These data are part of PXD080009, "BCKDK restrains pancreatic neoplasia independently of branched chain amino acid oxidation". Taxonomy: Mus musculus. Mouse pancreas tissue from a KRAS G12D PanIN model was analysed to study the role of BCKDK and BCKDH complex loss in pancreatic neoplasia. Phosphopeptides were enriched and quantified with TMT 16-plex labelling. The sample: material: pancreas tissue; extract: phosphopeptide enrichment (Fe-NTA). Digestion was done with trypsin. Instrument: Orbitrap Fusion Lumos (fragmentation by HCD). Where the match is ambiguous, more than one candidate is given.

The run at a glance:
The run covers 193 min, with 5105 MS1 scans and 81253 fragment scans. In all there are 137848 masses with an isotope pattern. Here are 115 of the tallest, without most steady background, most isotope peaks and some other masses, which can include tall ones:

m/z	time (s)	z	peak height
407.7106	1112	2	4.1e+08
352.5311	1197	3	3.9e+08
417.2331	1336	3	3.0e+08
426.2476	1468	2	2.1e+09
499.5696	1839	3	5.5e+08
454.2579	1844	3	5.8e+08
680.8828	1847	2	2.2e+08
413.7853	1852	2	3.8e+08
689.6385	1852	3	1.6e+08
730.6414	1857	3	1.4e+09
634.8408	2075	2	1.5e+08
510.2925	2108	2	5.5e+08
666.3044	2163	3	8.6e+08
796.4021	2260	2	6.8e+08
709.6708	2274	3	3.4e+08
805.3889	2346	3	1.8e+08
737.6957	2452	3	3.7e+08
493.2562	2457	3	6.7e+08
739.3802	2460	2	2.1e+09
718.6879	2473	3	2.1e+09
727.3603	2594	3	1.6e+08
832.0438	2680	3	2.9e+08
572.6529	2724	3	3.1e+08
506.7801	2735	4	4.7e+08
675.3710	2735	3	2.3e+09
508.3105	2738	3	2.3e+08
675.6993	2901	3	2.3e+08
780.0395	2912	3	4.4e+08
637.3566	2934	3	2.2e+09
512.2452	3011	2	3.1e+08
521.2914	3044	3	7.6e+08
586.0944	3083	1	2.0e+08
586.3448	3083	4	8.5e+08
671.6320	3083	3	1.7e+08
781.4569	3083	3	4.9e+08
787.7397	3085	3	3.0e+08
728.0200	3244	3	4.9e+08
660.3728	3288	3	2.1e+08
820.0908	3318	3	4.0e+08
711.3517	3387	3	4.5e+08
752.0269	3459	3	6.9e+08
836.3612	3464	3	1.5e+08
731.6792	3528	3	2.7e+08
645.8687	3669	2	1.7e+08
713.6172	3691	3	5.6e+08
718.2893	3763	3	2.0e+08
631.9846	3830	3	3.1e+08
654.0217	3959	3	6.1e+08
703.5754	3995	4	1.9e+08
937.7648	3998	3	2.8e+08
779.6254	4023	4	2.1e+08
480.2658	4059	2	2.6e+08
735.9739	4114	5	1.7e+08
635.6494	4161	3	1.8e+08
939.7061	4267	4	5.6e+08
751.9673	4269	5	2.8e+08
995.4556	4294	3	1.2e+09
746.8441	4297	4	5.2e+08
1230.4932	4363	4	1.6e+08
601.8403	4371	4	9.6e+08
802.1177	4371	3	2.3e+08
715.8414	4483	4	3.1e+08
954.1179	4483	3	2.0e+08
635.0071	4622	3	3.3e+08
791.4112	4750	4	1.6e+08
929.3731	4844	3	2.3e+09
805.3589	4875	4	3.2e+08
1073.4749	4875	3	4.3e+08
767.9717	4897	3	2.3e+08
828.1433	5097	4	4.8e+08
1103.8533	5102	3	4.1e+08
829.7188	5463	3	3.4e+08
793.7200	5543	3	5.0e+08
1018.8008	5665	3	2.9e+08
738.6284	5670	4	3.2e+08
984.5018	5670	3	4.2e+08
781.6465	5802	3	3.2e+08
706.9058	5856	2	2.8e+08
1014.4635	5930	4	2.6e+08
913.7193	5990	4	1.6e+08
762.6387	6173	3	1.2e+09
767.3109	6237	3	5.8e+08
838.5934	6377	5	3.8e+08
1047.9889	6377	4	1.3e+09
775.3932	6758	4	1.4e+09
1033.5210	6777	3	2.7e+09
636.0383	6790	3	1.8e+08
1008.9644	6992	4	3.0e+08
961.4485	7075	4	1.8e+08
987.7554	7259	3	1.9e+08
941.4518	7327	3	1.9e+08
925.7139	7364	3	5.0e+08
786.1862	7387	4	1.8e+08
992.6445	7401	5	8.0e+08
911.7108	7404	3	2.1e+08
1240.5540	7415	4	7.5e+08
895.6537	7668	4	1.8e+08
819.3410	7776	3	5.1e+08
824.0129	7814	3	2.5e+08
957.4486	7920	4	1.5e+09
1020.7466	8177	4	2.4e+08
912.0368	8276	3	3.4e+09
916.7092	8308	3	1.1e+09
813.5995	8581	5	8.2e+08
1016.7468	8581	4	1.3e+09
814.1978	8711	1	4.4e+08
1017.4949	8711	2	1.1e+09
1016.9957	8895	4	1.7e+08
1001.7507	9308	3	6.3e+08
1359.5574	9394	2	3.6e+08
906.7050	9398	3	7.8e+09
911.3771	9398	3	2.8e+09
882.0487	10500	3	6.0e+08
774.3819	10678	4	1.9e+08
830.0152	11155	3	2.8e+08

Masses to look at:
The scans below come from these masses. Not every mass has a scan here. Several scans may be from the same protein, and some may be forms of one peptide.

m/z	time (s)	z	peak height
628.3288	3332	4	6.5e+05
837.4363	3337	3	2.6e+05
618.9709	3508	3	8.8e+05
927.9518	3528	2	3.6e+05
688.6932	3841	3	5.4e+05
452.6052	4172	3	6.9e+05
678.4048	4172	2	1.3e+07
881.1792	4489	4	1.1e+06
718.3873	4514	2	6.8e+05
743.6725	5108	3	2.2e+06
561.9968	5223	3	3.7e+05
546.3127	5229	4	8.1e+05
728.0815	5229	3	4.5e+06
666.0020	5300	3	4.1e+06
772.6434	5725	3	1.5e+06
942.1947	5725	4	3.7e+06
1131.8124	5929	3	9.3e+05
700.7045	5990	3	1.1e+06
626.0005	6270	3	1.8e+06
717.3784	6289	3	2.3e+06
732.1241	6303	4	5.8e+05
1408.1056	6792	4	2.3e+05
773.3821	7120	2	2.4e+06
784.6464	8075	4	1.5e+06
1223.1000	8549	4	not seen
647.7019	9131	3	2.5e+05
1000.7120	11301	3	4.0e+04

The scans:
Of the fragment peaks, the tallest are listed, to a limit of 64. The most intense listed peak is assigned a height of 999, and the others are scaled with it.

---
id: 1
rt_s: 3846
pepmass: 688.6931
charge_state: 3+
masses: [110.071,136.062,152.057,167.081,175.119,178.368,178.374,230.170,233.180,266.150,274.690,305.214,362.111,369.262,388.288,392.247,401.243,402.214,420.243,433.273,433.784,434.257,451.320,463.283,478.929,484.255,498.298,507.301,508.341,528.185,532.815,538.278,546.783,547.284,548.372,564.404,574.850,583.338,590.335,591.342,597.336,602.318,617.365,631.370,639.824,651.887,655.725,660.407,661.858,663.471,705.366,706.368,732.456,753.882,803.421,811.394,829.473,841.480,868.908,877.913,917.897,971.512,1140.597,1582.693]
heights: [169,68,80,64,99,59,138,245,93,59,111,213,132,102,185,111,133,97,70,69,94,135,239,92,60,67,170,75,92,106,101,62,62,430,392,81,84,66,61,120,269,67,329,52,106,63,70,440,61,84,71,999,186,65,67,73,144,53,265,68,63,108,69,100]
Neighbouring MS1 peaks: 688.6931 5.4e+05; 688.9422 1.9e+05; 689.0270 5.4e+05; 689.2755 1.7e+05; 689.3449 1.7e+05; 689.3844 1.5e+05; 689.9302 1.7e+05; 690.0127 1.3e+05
Assigned peaks:
266.150  PPA internal
274.690  y2++
305.214  cleaved tag
362.111  PPS(+79.97) internal
392.247  b1
401.243  y5-H3PO4++
451.320  y1
463.283  b2
498.298  y7-H3PO4++
538.278  y7-H2O++
547.284  y7++
548.372  y2
591.342  b3
706.368  b4
732.456  y4
803.421  b5
971.512  b7
Candidate: (+304.21)-SAQDPPAPPS(+79.97)PSPK(+304.21)
P(correct): 0.98

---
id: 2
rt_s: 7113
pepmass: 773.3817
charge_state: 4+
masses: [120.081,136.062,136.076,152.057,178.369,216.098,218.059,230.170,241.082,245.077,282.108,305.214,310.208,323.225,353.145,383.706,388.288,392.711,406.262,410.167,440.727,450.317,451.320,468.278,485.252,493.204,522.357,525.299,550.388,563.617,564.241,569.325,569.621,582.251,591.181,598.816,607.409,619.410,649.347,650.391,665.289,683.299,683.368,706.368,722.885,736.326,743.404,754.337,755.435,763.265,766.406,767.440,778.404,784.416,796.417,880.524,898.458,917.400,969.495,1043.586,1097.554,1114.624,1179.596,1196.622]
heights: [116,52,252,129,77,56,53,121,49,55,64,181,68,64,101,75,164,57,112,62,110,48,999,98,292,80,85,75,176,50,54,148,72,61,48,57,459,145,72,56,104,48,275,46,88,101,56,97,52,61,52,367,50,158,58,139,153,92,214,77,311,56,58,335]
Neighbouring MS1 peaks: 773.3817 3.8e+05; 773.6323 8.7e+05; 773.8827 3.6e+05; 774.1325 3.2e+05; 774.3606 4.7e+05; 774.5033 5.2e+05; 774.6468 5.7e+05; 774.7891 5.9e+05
Assigned peaks:
136.076  immonium Y
216.098  NT internal
218.059  C(+57.02)G internal
305.214  cleaved tag
406.262  b1
451.320  y1
493.204  YNTN internal
550.388  y2
569.325  b2
607.409  y3
683.368  b3
766.406  b4-H2O
767.440  y4
784.416  b4
880.524  y5
898.458  b5
969.495  b6
1043.586  y6
1097.554  b7
1114.624  y7
1179.596  b8-NH3
1196.622  b8
Candidate: (+304.21)-TYNTNAQVPDS(+79.97)AGTATAYLC(+57.02)GVK(+304.21)
P(correct): 0.60
Close rivals: (+304.21)-TYNTNAQVPDSAGT(+79.97)ATAYLC(+57.02)GVK(+304.21), 0.25; (+304.21)-TYNTNAQVPDSAGTAT(+79.97)AYLC(+57.02)GVK(+304.21), 0.15
These differ only in where the modification sits.

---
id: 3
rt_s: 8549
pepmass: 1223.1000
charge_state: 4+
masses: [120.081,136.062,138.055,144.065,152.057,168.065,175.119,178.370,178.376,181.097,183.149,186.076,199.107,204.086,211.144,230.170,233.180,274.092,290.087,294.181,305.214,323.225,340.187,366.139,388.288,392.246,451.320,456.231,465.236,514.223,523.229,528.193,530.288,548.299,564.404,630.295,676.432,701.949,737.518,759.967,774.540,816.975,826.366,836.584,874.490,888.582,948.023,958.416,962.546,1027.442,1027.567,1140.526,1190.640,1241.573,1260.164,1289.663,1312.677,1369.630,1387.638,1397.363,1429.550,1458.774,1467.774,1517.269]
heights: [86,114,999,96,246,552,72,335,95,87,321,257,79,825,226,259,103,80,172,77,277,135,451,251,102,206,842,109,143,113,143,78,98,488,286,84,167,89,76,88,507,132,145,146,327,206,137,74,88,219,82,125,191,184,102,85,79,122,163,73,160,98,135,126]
Assigned peaks:
305.214  cleaved tag
340.187  PIE internal
392.246  b1
451.320  y1
548.299  b3-H3PO4
564.404  y2
774.540  y4
826.366  b5-H2O
888.582  y5
958.416  b6
962.546  y15++
1027.442  b7-H2O
1140.526  b8-H2O
1190.640  y19++
1241.573  b9-H2O
1289.663  b10-H3PO4
1369.630  b10-H2O
1387.638  b10
1467.774  y25-H3PO4++
Candidate: (+304.21)-SSS(+79.97)PTNSLTQPIEMPTLSSS(+79.97)PTEERPTVGPGQQDNPLLK(+304.21)
P(correct): 0.40
Close rivals: (+304.21)-SSS(+79.97)PTNSLTQPIEMPTLS(+79.97)SSPTEERPTVGPGQQDNPLLK(+304.21), 0.10; (+304.21)-SSS(+79.97)PTNSLTQPIEMPTLSS(+79.97)SPTEERPTVGPGQQDNPLLK(+304.21), 0.10; (+304.21)-SS(+79.97)SPTNSLTQPIEMPTLSSS(+79.97)PTEERPTVGPGQQDNPLLK(+304.21), 0.10
These differ only in where the modification sits.

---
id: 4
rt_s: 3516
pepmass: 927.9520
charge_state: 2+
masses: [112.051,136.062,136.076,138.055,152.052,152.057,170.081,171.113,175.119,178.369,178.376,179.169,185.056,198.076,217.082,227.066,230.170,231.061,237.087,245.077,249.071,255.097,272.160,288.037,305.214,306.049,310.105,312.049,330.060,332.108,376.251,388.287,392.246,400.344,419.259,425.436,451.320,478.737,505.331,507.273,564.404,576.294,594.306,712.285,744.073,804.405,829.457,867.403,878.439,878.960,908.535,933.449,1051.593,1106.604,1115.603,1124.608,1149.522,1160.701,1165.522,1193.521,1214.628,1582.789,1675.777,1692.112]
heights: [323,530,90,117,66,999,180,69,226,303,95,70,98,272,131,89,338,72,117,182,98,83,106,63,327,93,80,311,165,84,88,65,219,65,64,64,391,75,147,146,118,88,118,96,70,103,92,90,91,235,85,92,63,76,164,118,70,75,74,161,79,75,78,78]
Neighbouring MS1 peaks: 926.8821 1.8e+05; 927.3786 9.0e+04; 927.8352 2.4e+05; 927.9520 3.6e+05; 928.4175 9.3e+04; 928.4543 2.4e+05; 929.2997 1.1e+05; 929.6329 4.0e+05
Assigned peaks:
305.214  cleaved tag
392.246  b1
451.320  y1
507.273  b2
564.404  y2
576.294  b3-H2O
594.306  b3
878.960  p-H3PO4++
908.535  y5
1193.521  b9-H3PO4
Candidate: (+304.21)-SDSAS(+79.97)DSQEIK(+304.21)
P(correct): 0.65
Close rivals: (+304.21)-SDSASDS(+79.97)QEIK(+304.21), 0.25; (+304.21)-SDS(+79.97)ASDSQEIK(+304.21), 0.05
These differ only in where the modification sits.

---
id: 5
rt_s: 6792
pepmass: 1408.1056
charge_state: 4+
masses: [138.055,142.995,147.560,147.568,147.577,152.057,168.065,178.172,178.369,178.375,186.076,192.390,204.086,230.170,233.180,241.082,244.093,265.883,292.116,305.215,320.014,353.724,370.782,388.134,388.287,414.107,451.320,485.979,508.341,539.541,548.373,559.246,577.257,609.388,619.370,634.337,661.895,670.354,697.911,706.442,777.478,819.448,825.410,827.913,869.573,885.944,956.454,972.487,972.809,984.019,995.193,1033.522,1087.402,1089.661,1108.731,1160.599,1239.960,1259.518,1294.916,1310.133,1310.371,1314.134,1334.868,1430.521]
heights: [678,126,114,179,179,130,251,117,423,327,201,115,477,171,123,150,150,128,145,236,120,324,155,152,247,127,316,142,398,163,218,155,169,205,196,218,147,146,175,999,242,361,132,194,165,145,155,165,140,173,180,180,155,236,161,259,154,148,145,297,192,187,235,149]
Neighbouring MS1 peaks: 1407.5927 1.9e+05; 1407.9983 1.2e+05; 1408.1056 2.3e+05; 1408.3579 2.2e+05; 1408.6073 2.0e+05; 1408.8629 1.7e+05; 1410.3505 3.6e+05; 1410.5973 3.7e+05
Assigned peaks: no ion series assigned
Candidate: unassigned

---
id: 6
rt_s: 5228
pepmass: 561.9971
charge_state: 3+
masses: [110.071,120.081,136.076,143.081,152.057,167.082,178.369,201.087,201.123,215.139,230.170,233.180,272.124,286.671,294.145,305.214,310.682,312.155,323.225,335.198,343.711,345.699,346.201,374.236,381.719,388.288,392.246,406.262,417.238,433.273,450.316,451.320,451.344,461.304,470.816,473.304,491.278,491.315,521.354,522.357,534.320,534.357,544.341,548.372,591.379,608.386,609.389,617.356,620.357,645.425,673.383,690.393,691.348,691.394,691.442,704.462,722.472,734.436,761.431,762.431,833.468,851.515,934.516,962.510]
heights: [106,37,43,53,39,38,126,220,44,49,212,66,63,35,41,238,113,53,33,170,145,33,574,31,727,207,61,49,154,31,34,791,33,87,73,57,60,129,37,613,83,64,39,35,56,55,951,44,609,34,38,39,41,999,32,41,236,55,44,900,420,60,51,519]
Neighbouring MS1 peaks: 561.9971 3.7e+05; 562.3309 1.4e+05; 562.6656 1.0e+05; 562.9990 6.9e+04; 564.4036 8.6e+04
Assigned peaks:
143.081  AA internal
201.087  EA internal
201.123  LS internal
272.124  EAA internal
305.214  cleaved tag
392.246  b1
451.320  y1
473.304  b2-H2O
491.315  b2
522.357  y2
591.379  y3-H2O
609.389  y3
620.357  b3
673.383  b4-H2O
691.394  b4
704.462  y4-H2O
722.472  y4
734.436  a5
762.431  b5
833.468  b6
851.515  y5
934.516  a7
962.510  b7
Candidate: (+304.21)-SVEAAAELSAK(+304.21)
P(correct): 0.99

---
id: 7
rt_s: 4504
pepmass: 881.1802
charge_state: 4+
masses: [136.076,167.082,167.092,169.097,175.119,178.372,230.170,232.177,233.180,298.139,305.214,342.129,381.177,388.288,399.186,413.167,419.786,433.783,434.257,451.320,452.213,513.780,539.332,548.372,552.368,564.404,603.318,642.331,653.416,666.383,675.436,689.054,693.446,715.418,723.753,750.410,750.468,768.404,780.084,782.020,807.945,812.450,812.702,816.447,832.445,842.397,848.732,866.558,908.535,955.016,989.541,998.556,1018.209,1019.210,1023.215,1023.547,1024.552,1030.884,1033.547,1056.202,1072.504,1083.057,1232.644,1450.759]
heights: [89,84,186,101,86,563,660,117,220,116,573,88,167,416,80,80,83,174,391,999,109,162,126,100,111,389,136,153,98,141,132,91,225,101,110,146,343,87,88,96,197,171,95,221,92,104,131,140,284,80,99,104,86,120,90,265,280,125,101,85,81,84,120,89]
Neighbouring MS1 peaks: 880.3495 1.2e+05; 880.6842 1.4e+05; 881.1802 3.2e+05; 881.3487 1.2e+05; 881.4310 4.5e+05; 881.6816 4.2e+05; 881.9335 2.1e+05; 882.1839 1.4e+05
Assigned peaks:
305.214  cleaved tag
433.783  b2++
434.257  b1
451.320  y1
539.332  b4++
564.404  y2
675.436  y3-H2O
693.446  y3
866.558  b2
908.535  y5
Candidate: (+304.21)-EK(+304.21)PNSGGTK(+304.21)S(+79.97)DS(+79.97)AS(+79.97)DSQEIK(+304.21)
P(correct): 0.20
Close rivals: (+304.21)-EK(+304.21)PNS(+79.97)GGTK(+304.21)SDS(+79.97)AS(+79.97)DSQEIK(+304.21), 0.15; (+304.21)-EK(+304.21)PNSGGT(+79.97)K(+304.21)SDS(+79.97)AS(+79.97)DSQEIK(+304.21), 0.10; (+304.21)-EK(+304.21)PNS(+79.97)GGTK(+304.21)S(+79.97)DS(+79.97)ASDSQEIK(+304.21), 0.10
These differ only in where the modification sits.

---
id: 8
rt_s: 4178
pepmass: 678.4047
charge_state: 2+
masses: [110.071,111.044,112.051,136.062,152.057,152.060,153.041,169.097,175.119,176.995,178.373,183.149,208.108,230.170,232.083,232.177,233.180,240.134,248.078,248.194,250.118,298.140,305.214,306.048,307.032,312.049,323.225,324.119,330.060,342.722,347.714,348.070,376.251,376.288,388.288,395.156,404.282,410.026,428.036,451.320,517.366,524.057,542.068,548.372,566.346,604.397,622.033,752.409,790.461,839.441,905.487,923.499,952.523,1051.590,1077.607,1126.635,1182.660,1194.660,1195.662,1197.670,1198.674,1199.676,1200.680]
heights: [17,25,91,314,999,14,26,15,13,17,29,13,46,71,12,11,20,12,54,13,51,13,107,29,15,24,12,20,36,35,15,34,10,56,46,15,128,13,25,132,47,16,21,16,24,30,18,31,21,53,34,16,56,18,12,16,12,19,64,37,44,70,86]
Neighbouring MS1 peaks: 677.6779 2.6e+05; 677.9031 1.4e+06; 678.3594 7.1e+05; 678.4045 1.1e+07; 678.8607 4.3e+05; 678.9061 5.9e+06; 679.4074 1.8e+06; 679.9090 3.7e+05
Assigned peaks:
305.214  cleaved tag
376.288  a1
404.282  b1
451.320  y1
517.366  b2
566.346  y2
604.397  b3
752.409  y4
790.461  b5
839.441  y5
905.487  b6
952.523  y6
Candidate: (+304.21)-VLSGEDK(+304.21)
P(correct): 0.99

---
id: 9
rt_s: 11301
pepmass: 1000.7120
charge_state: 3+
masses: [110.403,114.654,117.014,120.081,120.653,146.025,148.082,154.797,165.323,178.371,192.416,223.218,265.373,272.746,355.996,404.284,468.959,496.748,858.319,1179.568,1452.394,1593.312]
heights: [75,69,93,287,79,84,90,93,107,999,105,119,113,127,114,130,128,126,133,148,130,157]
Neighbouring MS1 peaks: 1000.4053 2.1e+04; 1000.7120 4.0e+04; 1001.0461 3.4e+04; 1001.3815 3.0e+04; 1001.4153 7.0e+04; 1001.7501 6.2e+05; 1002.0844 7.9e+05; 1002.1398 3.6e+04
Assigned peaks: no ion series assigned
Candidate: no confident match

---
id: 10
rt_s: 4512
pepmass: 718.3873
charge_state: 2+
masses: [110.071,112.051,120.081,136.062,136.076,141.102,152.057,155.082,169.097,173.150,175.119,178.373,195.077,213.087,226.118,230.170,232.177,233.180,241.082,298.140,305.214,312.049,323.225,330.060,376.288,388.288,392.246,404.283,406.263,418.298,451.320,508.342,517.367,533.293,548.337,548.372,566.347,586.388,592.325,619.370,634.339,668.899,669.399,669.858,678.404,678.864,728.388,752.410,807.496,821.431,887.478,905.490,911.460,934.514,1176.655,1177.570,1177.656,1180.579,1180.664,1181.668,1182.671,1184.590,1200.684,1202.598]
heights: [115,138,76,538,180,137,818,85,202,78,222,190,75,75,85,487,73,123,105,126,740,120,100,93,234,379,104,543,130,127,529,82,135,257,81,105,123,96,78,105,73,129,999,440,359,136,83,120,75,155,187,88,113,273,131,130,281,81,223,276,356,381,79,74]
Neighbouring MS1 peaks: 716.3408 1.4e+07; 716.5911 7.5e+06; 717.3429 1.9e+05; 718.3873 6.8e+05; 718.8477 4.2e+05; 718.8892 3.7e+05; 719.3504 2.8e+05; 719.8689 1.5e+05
Relative to scan 8, the neutral mass is about 79.97 Da heavier. Shared peaks include that scan's b1, b2, y1, y2 and y4.
Assigned peaks:
305.214  cleaved tag
376.288  a1
404.283  b1
451.320  y1
517.367  b2
548.337  y2-H2O
566.347  y2
586.388  b3-H3PO4
669.399  p-H3PO4++
752.410  y4
821.431  y5-H3PO4
887.478  b6-H3PO4
934.514  y6-H3PO4
Candidate: (+304.21)-VLS(+79.97)GEDK(+304.21)
P(correct): 0.85

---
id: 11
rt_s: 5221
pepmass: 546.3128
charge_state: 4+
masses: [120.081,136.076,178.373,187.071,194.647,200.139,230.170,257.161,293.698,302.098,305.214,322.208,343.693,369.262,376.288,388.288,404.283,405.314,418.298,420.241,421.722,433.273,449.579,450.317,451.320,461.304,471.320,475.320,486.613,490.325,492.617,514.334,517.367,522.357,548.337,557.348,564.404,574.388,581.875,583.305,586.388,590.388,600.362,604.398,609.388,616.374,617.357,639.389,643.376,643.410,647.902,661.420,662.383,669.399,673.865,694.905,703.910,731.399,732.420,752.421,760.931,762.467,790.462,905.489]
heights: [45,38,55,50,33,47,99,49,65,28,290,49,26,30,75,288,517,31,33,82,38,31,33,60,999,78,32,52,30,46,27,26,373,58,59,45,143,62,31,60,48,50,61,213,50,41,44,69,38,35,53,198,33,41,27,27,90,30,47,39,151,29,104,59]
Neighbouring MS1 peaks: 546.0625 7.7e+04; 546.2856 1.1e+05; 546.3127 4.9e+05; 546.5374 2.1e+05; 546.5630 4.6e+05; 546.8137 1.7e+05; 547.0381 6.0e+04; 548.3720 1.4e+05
Against scan 10, the neutral mass is about 746.46 Da heavier. Shared peaks include scan 10's b1, b2 and y1.
Assigned peaks:
187.071  GE internal
302.098  GED internal
305.214  cleaved tag
376.288  a1
404.283  b1
451.320  y1
517.367  b2
548.337  DK(+304.21) internal
564.404  y2
586.388  b3-H2O
590.388  y5-H3PO4++
604.398  b3
643.410  b4-H2O
647.902  y6-H3PO4++
661.420  b4
669.399  b7++
703.910  b8-H3PO4++
760.931  b9-H3PO4++
762.467  a5
790.462  b5
905.489  b6
Candidate: (+304.21)-VLSGEDK(+304.21)S(+79.97)NIK(+304.21)
P(correct): 0.99

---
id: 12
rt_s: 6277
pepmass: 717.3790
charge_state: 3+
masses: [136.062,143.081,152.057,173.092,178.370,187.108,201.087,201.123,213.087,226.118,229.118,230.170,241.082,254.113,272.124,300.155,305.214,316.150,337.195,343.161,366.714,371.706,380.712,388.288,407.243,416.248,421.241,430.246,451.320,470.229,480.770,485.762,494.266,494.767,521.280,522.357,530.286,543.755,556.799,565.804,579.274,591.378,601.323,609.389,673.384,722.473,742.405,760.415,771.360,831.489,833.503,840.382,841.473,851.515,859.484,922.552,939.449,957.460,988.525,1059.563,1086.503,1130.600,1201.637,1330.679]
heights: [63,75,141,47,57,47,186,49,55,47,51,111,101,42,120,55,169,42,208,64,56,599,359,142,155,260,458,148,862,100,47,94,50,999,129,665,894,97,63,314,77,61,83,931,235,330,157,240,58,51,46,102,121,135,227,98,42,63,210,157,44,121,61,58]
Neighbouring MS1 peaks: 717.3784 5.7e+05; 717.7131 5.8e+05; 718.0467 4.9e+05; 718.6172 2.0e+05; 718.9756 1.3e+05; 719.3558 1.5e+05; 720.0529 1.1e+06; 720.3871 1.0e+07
Compared with scan 6, the neutral mass is about 466.15 Da heavier. Shared peaks include that scan's y1, y2, y3, y4 and y5. Shifted by that mass: that scan's b2 to 957.460 (b5 here), b3 to 1086.503 (b6 here).
Assigned peaks:
143.081  AA internal
173.092  EA-CO internal
187.108  SV internal
201.087  EA internal
201.123  LS internal
229.118  VE internal
241.082  b2-H3PO4
254.113  EAA-H2O internal
272.124  EAA internal
300.155  VEA internal
305.214  cleaved tag
316.150  SVE internal
337.195  b3-H3PO4++
343.161  EAAA internal
380.712  b4-H3PO4++
430.246  b5-H3PO4++
451.320  y1
470.229  b5-H2O++
494.767  b6-H3PO4++
522.357  y2
530.286  b7-H3PO4++
543.755  b6++
565.804  b8-H3PO4++
579.274  b7++
591.378  y3-H2O
601.323  b9-H3PO4++
609.389  y3
673.384  b3-H3PO4
722.473  y4
760.415  b4-H3PO4
771.360  b3
833.503  y5-H2O
840.382  b4-H2O
851.515  y5
859.484  b5-H3PO4
922.552  y6
939.449  b5-H2O
957.460  b5
988.525  b6-H3PO4
1059.563  b7-H3PO4
1086.503  b6
1130.600  b8-H3PO4
1201.637  b9-H3PO4
1330.679  b10-H3PO4
Candidate: (+42.01)-S(+79.97)EK(+304.21)SVEAAAELSAK(+304.21)
P(correct): 0.99

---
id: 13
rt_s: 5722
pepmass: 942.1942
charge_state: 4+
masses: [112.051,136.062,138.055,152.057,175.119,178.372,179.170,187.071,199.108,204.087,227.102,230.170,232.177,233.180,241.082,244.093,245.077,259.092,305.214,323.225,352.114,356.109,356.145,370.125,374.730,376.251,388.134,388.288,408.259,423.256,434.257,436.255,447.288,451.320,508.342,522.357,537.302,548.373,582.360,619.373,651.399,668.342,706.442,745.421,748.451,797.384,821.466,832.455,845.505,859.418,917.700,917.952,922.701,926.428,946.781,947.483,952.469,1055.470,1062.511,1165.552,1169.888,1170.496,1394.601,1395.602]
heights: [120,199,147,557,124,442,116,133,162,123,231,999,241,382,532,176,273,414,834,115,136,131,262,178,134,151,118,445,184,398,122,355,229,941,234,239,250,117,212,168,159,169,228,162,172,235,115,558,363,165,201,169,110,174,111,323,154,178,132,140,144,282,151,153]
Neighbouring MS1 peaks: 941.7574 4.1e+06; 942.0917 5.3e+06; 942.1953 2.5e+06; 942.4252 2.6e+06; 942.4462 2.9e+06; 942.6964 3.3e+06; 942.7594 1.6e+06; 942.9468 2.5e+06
Assigned peaks:
305.214  cleaved tag
370.125  EEE-H2O internal
388.134  EEE internal
408.259  a1
436.255  b1
451.320  y1
537.302  b2
582.360  y2
668.342  b3
745.421  y3
797.384  b4
832.455  y4
859.418  b9++
917.700  p-H3PO4++++
917.952  p-H3PO4++++ M+1
926.428  b5
947.483  y5
1055.470  b6
1062.511  y6
1170.496  b7
Candidate: (+304.21)-MTMEEEDK(+304.21)DS(+79.97)EEEK(+304.21)DDSYMK(+304.21)
P(correct): 0.99

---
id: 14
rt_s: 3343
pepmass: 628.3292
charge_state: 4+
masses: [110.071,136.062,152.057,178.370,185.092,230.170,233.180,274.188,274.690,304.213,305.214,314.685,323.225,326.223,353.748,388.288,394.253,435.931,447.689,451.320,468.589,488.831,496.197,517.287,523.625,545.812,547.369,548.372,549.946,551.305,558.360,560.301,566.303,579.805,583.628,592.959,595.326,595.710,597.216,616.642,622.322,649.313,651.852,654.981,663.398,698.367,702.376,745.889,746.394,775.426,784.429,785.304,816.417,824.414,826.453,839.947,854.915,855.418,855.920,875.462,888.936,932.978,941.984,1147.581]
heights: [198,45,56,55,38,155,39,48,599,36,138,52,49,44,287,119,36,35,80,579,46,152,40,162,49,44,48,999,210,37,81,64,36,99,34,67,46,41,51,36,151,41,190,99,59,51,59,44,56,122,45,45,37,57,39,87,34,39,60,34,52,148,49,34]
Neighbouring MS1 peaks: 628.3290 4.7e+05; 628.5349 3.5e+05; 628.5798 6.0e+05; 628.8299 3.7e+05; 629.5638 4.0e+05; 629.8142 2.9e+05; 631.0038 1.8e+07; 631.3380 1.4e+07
Assigned peaks:
274.690  y2++
305.214  cleaved tag
451.320  y1
468.589  b6+++
488.831  b3-H3PO4++
548.372  y2
549.946  b8+++
592.959  b9+++
616.642  b10+++
654.981  b11+++
663.398  y3
702.376  b6++
775.426  b8-H3PO4++
824.414  b8++
839.947  b9-H3PO4++
875.462  b10-H3PO4++
888.936  b9++
932.978  b11-H3PO4++
Candidate: (+304.21)-K(+304.21)RT(+79.97)AEEEDEADPK(+304.21)
P(correct): 0.99

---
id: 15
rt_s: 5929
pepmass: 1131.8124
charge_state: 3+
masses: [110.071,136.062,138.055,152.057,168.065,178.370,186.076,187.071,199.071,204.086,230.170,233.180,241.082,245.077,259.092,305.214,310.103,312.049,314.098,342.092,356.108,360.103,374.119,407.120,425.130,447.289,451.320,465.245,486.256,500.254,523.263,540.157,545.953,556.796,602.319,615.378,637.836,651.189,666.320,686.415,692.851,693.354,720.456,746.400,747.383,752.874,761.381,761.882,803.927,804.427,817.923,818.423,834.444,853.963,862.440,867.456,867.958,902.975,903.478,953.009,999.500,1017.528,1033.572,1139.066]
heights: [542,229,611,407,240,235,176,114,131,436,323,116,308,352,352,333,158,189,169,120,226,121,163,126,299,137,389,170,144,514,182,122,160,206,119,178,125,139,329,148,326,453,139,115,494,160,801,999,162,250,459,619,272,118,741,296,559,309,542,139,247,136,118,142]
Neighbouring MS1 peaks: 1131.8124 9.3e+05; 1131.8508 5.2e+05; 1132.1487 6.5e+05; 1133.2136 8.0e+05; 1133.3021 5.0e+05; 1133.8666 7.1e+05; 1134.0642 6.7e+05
Assigned peaks: no ion series assigned
Candidate: unknown

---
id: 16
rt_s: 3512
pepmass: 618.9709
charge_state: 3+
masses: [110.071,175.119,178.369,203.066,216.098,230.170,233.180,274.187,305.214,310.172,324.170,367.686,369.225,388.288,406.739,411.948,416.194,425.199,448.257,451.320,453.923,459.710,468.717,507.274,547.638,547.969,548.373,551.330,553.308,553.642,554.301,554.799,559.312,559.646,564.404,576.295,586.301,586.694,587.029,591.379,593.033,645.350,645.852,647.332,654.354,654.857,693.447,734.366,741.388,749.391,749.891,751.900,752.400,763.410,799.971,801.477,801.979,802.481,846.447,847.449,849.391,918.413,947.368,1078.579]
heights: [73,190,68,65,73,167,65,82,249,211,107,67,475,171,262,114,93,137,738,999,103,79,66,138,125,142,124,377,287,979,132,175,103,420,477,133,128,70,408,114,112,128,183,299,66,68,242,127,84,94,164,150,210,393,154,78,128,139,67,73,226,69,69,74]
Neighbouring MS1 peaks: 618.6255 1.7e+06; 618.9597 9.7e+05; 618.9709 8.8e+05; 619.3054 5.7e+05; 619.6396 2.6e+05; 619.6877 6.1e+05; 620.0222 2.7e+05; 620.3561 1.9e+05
Assigned peaks:
305.214  cleaved tag
451.320  y1
507.274  b2
564.404  y2
576.295  b3-H3PO4
647.332  b4-H3PO4
693.447  y3
734.366  b5-H3PO4
849.391  b6-H3PO4
947.368  b6
Candidate: (+304.21)-SDS(+79.97)ASDSQEIK(+304.21)
P(correct): 0.95

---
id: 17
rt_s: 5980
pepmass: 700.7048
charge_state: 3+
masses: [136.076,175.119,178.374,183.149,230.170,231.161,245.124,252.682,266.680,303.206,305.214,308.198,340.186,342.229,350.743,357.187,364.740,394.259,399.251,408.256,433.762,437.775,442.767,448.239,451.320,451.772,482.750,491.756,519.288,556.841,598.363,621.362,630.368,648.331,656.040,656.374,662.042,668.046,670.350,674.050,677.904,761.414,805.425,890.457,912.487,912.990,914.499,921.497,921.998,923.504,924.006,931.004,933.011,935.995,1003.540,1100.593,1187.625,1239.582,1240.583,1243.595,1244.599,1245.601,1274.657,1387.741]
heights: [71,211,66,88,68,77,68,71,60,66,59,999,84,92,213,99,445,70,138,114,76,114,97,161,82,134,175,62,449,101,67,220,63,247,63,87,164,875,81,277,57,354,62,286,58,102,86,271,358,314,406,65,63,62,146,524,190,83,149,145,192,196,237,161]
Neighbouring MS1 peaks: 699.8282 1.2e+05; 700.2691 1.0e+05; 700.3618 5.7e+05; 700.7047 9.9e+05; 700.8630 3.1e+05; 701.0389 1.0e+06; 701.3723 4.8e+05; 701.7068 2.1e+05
Assigned peaks:
175.119  y1
231.161  b1++
245.124  y2-NH3
266.680  b2++
305.214  cleaved tag
308.198  b3-H3PO4++
340.186  PLE internal
357.187  b3++
364.740  b4-H3PO4++
408.256  b5-H3PO4++
448.239  b5-H2O++
451.772  b6-H3PO4++
491.756  b6-H2O++
519.288  y5
556.841  b8-H3PO4++
621.362  b9-H3PO4++
648.331  y6
668.046  p-H3PO4+++
670.350  b9++
677.904  b10-H3PO4++
761.414  y7
890.457  y8
1003.540  y9
1100.593  y10
1187.625  y11
1274.657  y12
1387.741  y13
Candidate: (+304.21)-RAT(+79.97)ISSPLELEGTVSR
P(correct): 0.99

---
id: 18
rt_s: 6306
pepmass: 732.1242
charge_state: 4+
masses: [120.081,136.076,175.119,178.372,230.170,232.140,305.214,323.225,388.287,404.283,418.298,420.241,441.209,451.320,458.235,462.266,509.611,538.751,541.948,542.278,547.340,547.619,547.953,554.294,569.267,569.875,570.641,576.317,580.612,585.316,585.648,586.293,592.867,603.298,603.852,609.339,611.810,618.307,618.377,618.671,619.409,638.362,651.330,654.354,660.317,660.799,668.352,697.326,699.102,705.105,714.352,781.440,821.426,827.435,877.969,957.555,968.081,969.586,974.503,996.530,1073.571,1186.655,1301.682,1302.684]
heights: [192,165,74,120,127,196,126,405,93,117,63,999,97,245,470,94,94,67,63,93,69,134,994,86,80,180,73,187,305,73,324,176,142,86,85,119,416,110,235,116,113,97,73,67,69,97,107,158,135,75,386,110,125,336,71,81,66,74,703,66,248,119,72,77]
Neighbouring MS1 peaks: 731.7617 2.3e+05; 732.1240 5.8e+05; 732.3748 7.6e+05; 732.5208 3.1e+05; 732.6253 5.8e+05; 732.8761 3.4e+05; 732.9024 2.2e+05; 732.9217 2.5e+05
Assigned peaks: no ion series assigned
Candidate: unidentified

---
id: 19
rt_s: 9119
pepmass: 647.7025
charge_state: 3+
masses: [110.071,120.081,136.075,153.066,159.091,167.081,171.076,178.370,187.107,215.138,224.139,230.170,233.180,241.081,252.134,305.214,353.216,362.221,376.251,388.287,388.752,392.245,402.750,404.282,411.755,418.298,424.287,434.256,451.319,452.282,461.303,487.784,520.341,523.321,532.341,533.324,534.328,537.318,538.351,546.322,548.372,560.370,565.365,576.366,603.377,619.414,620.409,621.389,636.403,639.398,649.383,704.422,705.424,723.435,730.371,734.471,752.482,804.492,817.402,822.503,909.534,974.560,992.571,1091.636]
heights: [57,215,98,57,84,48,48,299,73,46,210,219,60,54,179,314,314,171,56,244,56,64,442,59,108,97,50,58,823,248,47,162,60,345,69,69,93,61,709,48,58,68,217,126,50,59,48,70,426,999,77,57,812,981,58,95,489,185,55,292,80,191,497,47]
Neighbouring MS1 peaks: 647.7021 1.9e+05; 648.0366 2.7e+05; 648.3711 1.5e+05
Assigned peaks:
120.081  immonium F
187.107  SV internal
215.138  LT internal
305.214  cleaved tag
424.287  a1
451.319  y1
452.282  b1
520.341  y2-H2O
538.351  y2
565.365  b2
621.389  y3-H2O
636.403  b3
639.398  y3
705.424  b4-H2O
723.435  b4
734.471  y4-H2O
752.482  y4
804.492  b5-H2O
822.503  b5
909.534  b6
992.571  b7-H3PO4
1091.636  b8-H3PO4
Candidate: (+304.21)-FLASVST(+79.97)VLTSK(+304.21)
P(correct): 0.45
Close rivals: (+304.21)-FIASVST(+79.97)VLTSK(+304.21), 0.45; (+304.21)-FLASVS(+79.97)TVLTSK(+304.21), 0.10

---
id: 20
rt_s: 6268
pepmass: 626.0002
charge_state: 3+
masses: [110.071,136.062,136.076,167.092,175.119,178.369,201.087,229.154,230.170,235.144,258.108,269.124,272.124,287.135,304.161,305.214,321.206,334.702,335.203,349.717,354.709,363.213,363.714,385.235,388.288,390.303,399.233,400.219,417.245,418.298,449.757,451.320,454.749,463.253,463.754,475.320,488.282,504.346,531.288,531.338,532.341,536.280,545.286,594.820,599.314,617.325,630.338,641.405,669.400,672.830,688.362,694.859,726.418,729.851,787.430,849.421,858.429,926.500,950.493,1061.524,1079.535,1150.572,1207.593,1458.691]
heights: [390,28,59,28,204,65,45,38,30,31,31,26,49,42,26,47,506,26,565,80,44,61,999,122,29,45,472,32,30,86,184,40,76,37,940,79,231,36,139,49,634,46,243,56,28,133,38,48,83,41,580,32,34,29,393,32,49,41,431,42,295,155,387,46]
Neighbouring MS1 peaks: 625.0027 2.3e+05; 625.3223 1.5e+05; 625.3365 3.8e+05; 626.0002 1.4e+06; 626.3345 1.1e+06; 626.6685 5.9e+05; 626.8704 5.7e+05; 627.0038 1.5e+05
Assigned peaks:
110.071  immonium H
136.076  immonium Y
175.119  y1
201.087  AE internal
258.108  GAE internal
272.124  AEA internal
287.135  y2-NH3
304.161  y2
305.214  cleaved tag
335.203  b4++
354.709  b5-H2O++
363.714  b5++
390.303  a1
399.233  b6++
400.219  y3-NH3
417.245  y3
418.298  b1
454.749  b7-H2O++
463.754  b7++
475.320  b2
488.282  y4
504.346  a3
532.341  b3
536.280  b8-H2O++
545.286  b8++
594.820  b9++
599.314  y5-H2O
617.325  y5
630.338  b10++
641.405  a4
669.400  b4
672.830  y12++
688.362  y6
694.859  b11++
726.418  b5
729.851  y14++
787.430  y7
926.500  b7
950.493  y8
1061.524  y9-H2O
1079.535  y9
1150.572  y10
1207.593  y11
1458.691  y14
Candidate: (+304.21)-IGGHGAEYVAEALER
P(correct): 0.99

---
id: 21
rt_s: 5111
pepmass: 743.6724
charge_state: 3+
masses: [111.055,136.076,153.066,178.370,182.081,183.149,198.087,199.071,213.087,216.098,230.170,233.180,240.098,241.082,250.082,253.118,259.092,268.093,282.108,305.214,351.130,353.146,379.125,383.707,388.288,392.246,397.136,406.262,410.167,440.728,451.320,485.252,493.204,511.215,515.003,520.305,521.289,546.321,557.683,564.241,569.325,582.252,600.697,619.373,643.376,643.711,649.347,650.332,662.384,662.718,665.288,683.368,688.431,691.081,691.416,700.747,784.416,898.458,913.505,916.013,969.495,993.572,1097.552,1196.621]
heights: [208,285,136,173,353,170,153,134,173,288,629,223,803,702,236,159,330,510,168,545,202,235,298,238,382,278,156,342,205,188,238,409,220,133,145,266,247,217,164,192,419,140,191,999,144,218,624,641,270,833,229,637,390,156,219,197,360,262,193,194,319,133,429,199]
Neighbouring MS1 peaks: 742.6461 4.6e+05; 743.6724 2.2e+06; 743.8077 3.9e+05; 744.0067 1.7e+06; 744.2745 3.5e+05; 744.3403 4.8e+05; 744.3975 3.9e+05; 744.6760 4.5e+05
Assigned peaks:
136.076  immonium Y
182.081  y1
253.118  y2
305.214  cleaved tag
406.262  b1
569.325  b2
683.368  b3
784.416  b4
898.458  b5
969.495  b6
1097.552  b7
1196.621  b8
Candidate: (+304.21)-TYNTNAQVPDS(+79.97)AGTATAY
P(correct): 0.55
Close rivals: (+304.21)-TYNTNAQVPDSAGT(+79.97)ATAY, 0.25; (+304.21)-TYNTNAQVPDSAGTAT(+79.97)AY, 0.10; (+304.21)-TYNTNAQVPDSAGTATAY(+79.97), 0.05
These differ only in where the modification sits.

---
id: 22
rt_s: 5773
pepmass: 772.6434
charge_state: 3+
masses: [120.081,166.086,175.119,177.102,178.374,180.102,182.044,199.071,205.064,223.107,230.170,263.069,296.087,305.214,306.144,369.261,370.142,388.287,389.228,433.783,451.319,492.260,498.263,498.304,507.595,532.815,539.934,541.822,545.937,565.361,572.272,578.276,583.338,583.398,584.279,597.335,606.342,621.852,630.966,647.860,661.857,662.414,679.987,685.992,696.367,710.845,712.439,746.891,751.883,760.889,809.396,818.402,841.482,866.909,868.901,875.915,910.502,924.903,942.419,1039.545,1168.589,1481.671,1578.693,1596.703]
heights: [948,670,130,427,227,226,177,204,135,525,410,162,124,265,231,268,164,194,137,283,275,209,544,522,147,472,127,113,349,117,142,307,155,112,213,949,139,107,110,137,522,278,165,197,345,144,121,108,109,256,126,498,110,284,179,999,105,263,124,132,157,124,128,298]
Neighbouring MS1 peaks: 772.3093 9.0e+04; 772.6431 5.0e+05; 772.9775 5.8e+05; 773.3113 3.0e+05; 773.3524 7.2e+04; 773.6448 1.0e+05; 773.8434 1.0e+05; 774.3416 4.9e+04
Assigned peaks: no ion series assigned
Candidate: unknown

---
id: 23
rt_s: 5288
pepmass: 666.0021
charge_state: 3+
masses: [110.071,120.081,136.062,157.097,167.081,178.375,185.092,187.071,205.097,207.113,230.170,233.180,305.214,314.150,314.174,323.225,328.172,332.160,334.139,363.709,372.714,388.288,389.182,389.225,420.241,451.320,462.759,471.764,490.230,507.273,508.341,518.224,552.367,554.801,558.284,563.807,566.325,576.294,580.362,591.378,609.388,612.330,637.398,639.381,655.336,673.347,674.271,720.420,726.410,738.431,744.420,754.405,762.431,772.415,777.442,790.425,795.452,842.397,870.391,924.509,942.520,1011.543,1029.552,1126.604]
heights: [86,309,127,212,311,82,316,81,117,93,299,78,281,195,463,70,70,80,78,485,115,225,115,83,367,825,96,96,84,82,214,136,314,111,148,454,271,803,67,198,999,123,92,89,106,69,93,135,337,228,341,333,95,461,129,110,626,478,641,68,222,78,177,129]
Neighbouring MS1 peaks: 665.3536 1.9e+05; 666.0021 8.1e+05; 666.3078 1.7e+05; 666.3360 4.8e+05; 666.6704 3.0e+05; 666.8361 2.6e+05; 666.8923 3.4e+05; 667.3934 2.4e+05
Assigned peaks:
120.081  immonium F
157.097  PS-CO internal
167.081  PS-H2O internal
185.092  PS internal
187.071  GE internal
205.097  FG internal
305.214  cleaved tag
314.150  PSF-H2O internal
332.160  PSF internal
334.139  FGE internal
389.182  PSFG internal
389.225  y5-H2O++
420.241  b1
451.320  y1
462.759  y6-H2O++
471.764  y6++
507.273  b2
518.224  PSFGE internal
552.367  y2
554.801  y8-H2O++
563.807  y8++
576.294  b3-H3PO4
591.378  y3-H2O
609.388  y3
673.347  b4-H3PO4
674.271  b3
720.420  y4-H2O
738.431  y4
772.415  b5-H3PO4
777.442  y5-H2O
795.452  y5
842.397  a5
870.391  b5
924.509  y6-H2O
942.520  y6
1011.543  y7-H2O
1029.552  y7
1126.604  y8
Candidate: (+304.21)-DSS(+79.97)PVPSFGEGTK(+304.21)
P(correct): 0.98

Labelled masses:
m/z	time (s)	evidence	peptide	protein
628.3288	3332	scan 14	(+304.21)-K(+304.21)RT(+79.97)AEEEDEADPK(+304.21)	Ptms
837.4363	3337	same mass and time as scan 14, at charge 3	(+304.21)-K(+304.21)RT(+79.97)AEEEDEADPK(+304.21)	Ptms
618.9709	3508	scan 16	(+304.21)-SDS(+79.97)ASDSQEIK(+304.21)	Nmt2
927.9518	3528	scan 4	(+304.21)-SDSAS(+79.97)DSQEIK(+304.21) (site uncertain)	Nmt2
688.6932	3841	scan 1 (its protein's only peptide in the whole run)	(+304.21)-SAQDPPAPPS(+79.97)PSPK(+304.21)	Rest (rests on one peptide)
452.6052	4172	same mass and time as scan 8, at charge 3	(+304.21)-VLSGEDK(+304.21)	Hba (or a close relative)
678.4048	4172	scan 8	(+304.21)-VLSGEDK(+304.21)	Hba (or a close relative)
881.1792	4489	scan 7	(+304.21)-EK(+304.21)PNSGGTK(+304.21)S(+79.97)DS(+79.97)AS(+79.97)DSQEIK(+304.21) (only a guess)	Nmt2, if the peptide is right
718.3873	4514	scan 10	(+304.21)-VLS(+79.97)GEDK(+304.21)	Hba (or a close relative)
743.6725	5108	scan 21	(+304.21)-TYNTNAQVPDS(+79.97)AGTATAY (site uncertain)	Alpl
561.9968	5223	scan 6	(+304.21)-SVEAAAELSAK(+304.21)	Ptms
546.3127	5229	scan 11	(+304.21)-VLSGEDK(+304.21)S(+79.97)NIK(+304.21)	Hba (or a close relative)
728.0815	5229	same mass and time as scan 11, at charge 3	(+304.21)-VLSGEDK(+304.21)S(+79.97)NIK(+304.21)	Hba (or a close relative)
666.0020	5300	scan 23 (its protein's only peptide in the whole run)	(+304.21)-DSS(+79.97)PVPSFGEGTK(+304.21)	Fam98c (rests on one peptide)
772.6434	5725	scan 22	unlabelled	-
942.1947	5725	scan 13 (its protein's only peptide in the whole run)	(+304.21)-MTMEEEDK(+304.21)DS(+79.97)EEEK(+304.21)DDSYMK(+304.21)	Usp16 (rests on one peptide)
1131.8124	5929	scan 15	unlabelled	-
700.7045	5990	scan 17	(+304.21)-RAT(+79.97)ISSPLELEGTVSR	Borcs6
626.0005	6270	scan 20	(+304.21)-IGGHGAEYVAEALER	a variant or close relative of Hba
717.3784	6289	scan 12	(+42.01)-S(+79.97)EK(+304.21)SVEAAAELSAK(+304.21)	Ptms
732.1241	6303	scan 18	unlabelled	-
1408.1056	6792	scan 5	unlabelled	-
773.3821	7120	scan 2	(+304.21)-TYNTNAQVPDS(+79.97)AGTATAYLC(+57.02)GVK(+304.21) (site uncertain)	Alpl
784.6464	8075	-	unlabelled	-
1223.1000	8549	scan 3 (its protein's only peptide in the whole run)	(+304.21)-SSS(+79.97)PTNSLTQPIEMPTLSSS(+79.97)PTEERPTVGPGQQDNPLLK(+304.21) (only a guess)	Kdm3b, if the peptide is right (rests on one peptide)
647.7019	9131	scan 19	(+304.21)-FLASVST(+79.97)VLTSK(+304.21) (site uncertain)	Hba (or a close relative)
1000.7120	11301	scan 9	unlabelled	-

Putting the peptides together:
- Scans 2 and 21: 2 peptides of Alkaline phosphatase, tissue-nonspecific isozyme (Alpl, P09242). These scans cover residues 100-122 of its 524 residues.
- Scans 6, 12 and 14: 3 peptides of Ptms protein (Ptms, Q66JR8). These scans cover residues 111-124 and 189-201 of its 211 residues.
- Scans 8, 10, 11, 19 and 20: 4 peptides of Hemoglobin subunit alpha (Hba, P01942) or of its close relatives.